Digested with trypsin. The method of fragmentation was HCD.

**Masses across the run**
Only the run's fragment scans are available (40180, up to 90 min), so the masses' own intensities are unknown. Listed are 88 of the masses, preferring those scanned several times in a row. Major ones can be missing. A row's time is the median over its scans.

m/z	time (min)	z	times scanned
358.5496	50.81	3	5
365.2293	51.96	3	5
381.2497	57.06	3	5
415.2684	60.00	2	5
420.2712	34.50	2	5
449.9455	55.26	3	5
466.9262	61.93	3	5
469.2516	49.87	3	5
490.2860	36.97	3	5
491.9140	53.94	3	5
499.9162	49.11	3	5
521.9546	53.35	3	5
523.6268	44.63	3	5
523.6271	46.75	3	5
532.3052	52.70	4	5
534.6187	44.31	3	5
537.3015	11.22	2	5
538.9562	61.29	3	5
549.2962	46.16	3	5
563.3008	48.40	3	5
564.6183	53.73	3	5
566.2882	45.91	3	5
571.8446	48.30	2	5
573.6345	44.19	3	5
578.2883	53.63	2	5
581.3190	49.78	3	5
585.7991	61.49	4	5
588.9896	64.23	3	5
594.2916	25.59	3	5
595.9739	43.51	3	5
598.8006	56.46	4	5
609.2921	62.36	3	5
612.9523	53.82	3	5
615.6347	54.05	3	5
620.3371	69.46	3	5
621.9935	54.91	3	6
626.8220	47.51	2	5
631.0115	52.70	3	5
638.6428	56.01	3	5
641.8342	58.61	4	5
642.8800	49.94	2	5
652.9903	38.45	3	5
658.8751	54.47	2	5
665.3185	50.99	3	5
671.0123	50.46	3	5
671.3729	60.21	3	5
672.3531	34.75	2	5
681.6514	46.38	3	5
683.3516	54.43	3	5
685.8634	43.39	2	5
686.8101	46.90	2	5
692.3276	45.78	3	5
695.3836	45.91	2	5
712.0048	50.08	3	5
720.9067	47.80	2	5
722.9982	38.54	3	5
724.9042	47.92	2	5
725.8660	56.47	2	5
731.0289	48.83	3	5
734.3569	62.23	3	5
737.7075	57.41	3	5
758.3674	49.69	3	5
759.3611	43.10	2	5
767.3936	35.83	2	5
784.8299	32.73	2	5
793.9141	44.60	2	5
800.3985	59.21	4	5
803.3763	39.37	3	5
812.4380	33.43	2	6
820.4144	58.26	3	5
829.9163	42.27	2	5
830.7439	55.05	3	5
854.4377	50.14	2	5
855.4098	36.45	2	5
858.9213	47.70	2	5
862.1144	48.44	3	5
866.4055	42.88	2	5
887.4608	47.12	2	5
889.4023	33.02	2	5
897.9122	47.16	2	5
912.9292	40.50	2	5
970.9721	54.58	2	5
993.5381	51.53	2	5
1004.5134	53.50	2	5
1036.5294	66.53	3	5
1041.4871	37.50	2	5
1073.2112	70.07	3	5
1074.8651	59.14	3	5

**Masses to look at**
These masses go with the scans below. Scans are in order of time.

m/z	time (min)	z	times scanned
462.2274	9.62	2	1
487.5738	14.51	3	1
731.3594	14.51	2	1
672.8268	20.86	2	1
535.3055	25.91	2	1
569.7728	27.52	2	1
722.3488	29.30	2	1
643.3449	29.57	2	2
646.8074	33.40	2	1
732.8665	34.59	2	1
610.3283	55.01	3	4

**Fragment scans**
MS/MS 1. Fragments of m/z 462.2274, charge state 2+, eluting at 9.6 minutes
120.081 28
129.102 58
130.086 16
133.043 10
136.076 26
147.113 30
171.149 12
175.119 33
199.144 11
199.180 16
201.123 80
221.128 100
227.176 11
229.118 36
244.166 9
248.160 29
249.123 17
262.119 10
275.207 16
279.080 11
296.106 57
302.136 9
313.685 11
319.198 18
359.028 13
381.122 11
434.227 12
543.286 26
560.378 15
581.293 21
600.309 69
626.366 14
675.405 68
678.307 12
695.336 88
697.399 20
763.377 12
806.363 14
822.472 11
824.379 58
Peptide candidates:
1. VENFDATK (0.99)
Annotated peaks: 120.08: F immonium; 129.10: y1-H2O; 130.09: y1-NH3; 147.11: y1; 201.12: a2; 229.12: b2; 248.16: y2; 319.20: y3; 434.23: y4; 581.29: y5; 678.31: y6-NH3; 695.34: y6; 806.36: y7-H2O; 824.38: y7

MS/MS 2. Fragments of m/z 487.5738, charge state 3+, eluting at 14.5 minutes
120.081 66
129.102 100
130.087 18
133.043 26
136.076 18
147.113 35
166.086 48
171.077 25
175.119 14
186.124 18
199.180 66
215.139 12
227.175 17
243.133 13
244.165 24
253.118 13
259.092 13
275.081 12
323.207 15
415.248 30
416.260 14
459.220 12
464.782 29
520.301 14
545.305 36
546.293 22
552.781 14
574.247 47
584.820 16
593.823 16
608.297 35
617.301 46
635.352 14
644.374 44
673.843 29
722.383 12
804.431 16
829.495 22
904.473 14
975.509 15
Peptide candidates:
1. C(+57.02)NEEVGKVEQLR (0.90)
Annotated peaks: 133.04: a1; 175.12: y1; 275.08: b2; 415.25: y7++; 416.26: y3; 464.78: y8++; 520.30: y9-H2O++; 545.31: y4; 584.82: y10-H2O++; 593.82: y10++; 644.37: y5; 829.50: y7

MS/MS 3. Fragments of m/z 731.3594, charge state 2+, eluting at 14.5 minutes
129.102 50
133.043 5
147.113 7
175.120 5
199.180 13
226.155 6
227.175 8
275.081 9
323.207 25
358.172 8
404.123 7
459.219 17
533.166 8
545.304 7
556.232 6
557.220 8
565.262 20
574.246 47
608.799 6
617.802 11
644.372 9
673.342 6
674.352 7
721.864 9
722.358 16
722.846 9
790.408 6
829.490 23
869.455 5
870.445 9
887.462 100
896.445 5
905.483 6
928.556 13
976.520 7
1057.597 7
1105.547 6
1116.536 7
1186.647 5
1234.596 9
Peptide candidates:
1. C(+57.02)NEEVGKVEQLR picked at isotope +1 (0.90)
Annotated peaks: 133.04: a1; 175.12: y1; 275.08: b2; 404.12: b3; 533.17: b4; 545.30: y4; 644.37: y5; 829.49: y7; 928.56: y8; 1057.60: y9; 1186.65: y10

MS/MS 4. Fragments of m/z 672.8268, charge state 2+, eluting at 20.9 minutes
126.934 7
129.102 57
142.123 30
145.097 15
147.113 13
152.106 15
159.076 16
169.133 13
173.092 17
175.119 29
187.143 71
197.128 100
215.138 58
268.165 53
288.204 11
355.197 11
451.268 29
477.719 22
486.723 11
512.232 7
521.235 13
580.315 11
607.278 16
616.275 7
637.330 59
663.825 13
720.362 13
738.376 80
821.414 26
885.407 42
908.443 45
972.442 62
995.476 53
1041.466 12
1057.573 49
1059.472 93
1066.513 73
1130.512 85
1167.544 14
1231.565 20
Peptide candidates:
1. LTASSM(+15.99)TGEYLR (0.99)
Annotated peaks: 145.10: int. TA-CO; 159.08: int. AS; 173.09: int. TA; 175.12: y1; 187.14: a2; 197.13: b2-H2O; 215.14: b2; 268.17: b3-H2O; 288.20: y2; 355.20: b4-H2O; 451.27: y3; 477.72: y8-H2O++; 486.72: y8++; 521.24: y9-H2O++; 580.32: y4; 607.28: b6; 616.28: y11++; 637.33: y5; 663.83: prec-H2O++; 720.36: y6-H2O; 738.38: y6; 821.41: y7-CH4SO; 885.41: y7; 908.44: y8-CH4SO; 972.44: y8; 995.48: y9-CH4SO; 1041.47: y9-H2O; 1059.47: y9; 1066.51: y10-CH4SO; 1130.51: y10; 1231.57: y11

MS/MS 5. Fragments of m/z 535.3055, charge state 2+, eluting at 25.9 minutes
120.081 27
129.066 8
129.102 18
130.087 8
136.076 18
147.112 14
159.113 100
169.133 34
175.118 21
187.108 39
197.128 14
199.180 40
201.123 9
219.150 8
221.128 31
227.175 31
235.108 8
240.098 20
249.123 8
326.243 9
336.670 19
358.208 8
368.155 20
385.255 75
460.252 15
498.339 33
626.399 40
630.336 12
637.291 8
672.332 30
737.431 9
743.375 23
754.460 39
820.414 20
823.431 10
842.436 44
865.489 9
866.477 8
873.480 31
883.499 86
Peptide candidates:
1. SVEQQLPLR (0.99)
Annotated peaks: 159.11: a2; 175.12: y1; 187.11: b2; 385.26: y3; 498.34: y4; 626.40: y5; 737.43: y6-NH3; 754.46: y6; 865.49: y7-H2O; 866.48: y7-NH3; 883.50: y7

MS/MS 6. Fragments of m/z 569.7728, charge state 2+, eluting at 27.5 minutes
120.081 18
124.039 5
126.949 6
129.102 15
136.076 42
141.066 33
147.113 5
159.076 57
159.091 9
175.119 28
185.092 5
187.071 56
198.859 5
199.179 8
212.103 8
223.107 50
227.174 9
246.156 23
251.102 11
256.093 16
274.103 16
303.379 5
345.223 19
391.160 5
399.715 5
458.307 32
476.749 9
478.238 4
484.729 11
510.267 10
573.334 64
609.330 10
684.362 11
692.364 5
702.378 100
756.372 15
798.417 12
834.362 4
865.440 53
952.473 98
Peptide candidates:
1. GESYEDLVAR (0.99)
Annotated peaks: 136.08: Y immonium; 159.08: a2; 175.12: y1; 187.07: b2; 223.11: int. SY-CO; 246.16: y2; 251.10: int. SY; 256.09: b3-H2O; 274.10: b3; 345.22: y3; 458.31: y4; 573.33: y5; 684.36: y6-H2O; 702.38: y6; 865.44: y7; 952.47: y8

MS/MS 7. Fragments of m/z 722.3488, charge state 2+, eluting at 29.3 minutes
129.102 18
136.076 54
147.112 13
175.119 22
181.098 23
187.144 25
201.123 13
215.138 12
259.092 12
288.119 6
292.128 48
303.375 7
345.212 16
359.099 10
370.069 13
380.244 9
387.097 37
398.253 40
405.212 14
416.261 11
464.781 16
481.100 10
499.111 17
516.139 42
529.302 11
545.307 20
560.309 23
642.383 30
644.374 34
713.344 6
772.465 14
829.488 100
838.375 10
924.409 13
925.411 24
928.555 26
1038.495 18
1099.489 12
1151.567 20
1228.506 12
Against scan 2, this peptide measures about 17.02 Da lighter. Recurring here: that scan's y1, y3, y4, y5, y7 and y8++.
Peptide candidates:
1. C(+57.02)N(-17.03)EEVGKVEQLR (0.75)
2. none of these (0.25)
Annotated peaks: 175.12: y1; 259.09: int. EE; 359.10: a3; 370.07: b3-NH3; 387.10: b3; 398.25: y3-H2O; 416.26: y3; 464.78: y8++; 499.11: b4-NH3; 516.14: b4; 529.30: y9++; 545.31: y4; 644.37: y5; 713.34: prec-H2O++; 772.47: y6; 829.49: y7; 928.56: y8

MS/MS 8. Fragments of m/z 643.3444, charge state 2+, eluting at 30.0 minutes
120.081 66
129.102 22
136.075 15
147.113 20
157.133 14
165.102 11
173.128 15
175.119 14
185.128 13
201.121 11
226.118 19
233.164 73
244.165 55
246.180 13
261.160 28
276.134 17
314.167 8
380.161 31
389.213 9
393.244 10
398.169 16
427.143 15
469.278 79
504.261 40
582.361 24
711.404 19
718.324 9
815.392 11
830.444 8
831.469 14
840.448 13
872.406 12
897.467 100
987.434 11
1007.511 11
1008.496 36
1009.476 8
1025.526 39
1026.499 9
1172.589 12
Peptide candidates:
1. IFQGEELPQPK (0.99)
Annotated peaks: 120.08: F immonium; 129.10: y1-H2O; 147.11: y1; 226.12: int. PQ; 233.16: a2; 244.17: y2; 261.16: b2; 276.13: int. FQ; 469.28: y4; 504.26: y9-H2O++; 582.36: y5; 711.40: y6; 840.45: y7; 897.47: y8; 1007.51: y9-H2O; 1008.50: y9-NH3; 1025.53: y9; 1172.59: y10

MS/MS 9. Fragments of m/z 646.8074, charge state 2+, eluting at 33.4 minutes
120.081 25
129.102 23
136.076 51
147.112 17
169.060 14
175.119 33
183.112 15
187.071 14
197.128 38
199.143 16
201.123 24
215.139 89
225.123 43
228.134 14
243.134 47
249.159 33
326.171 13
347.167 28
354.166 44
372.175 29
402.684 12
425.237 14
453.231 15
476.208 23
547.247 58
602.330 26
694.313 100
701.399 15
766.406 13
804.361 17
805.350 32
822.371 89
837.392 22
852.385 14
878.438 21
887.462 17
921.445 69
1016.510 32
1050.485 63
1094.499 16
Peptide candidates:
1. ELEVQFAEGDR (0.99)
Annotated peaks: 120.08: F immonium; 169.06: int. EG-H2O; 175.12: y1; 187.07: int. EG; 215.14: a2; 225.12: b2-H2O; 228.13: int. VQ; 243.13: b2; 347.17: y3; 354.17: b3-H2O; 372.18: b3; 402.68: y7-H2O++; 453.23: b4-H2O; 476.21: y4; 547.25: y5; 694.31: y6; 804.36: y7-H2O; 805.35: y7-NH3; 822.37: y7; 921.45: y8; 1050.49: y9

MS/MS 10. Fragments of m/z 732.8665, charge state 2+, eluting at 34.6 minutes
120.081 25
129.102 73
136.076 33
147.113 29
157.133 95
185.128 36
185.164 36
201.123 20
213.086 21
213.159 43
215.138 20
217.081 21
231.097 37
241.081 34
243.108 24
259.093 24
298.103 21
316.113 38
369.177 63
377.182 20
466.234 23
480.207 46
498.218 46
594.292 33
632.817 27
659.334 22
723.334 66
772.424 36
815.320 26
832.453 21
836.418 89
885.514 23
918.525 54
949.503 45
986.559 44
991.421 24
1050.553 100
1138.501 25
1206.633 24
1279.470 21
Peptide candidates:
1. EEGVTLLEQAM(+15.99)TK (0.99)
Annotated peaks: 129.10: y1-H2O; 147.11: y1; 201.12: int. VT; 215.14: int. TL; 231.10: a2; 241.08: b2-H2O; 259.09: b2; 298.10: b3-H2O; 316.11: b3; 377.18: y3-H2O; 466.23: y4; 498.22: b5-H2O; 594.29: y5; 659.33: y12-H2O++; 723.33: y6; 772.42: y7-CH4SO; 836.42: y7; 949.50: y8; 986.56: y9-CH4SO; 1050.55: y9; 1206.63: y11

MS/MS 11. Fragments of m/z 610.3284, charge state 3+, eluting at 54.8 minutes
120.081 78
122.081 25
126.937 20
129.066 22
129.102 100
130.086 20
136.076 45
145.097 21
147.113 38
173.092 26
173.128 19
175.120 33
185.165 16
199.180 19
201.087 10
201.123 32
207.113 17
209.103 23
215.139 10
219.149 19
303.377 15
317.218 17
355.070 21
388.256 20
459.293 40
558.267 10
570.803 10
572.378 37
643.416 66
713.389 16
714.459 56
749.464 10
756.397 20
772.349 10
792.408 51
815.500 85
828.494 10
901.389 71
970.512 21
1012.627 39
Peptide candidates:
1. AGEEEKQEITAAIAAGLK (0.99)
Annotated peaks: 129.07: b2; 129.10: y1-H2O; 130.09: y1-NH3; 145.10: int. TA-CO; 147.11: y1; 173.09: int. TA; 215.14: int. IT; 317.22: y3; 388.26: y4; 459.29: y5; 558.27: b10++; 572.38: y6; 643.42: y7; 714.46: y8; 772.35: b7; 815.50: y9; 901.39: b8

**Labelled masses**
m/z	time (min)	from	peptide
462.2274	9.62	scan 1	VENFDATK
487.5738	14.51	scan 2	C(+57.02)NEEVGKVEQLR
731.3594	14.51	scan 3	C(+57.02)NEEVGKVEQLR picked at isotope +1
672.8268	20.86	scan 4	LTASSM(+15.99)TGEYLR
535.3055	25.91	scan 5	SVEQQLPLR
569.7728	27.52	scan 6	GESYEDLVAR
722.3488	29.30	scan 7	C(+57.02)N(-17.03)EEVGKVEQLR (uncertain)
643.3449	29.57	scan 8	IFQGEELPQPK
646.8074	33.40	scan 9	ELEVQFAEGDR
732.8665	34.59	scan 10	EEGVTLLEQAM(+15.99)TK
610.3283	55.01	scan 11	AGEEEKQEITAAIAAGLK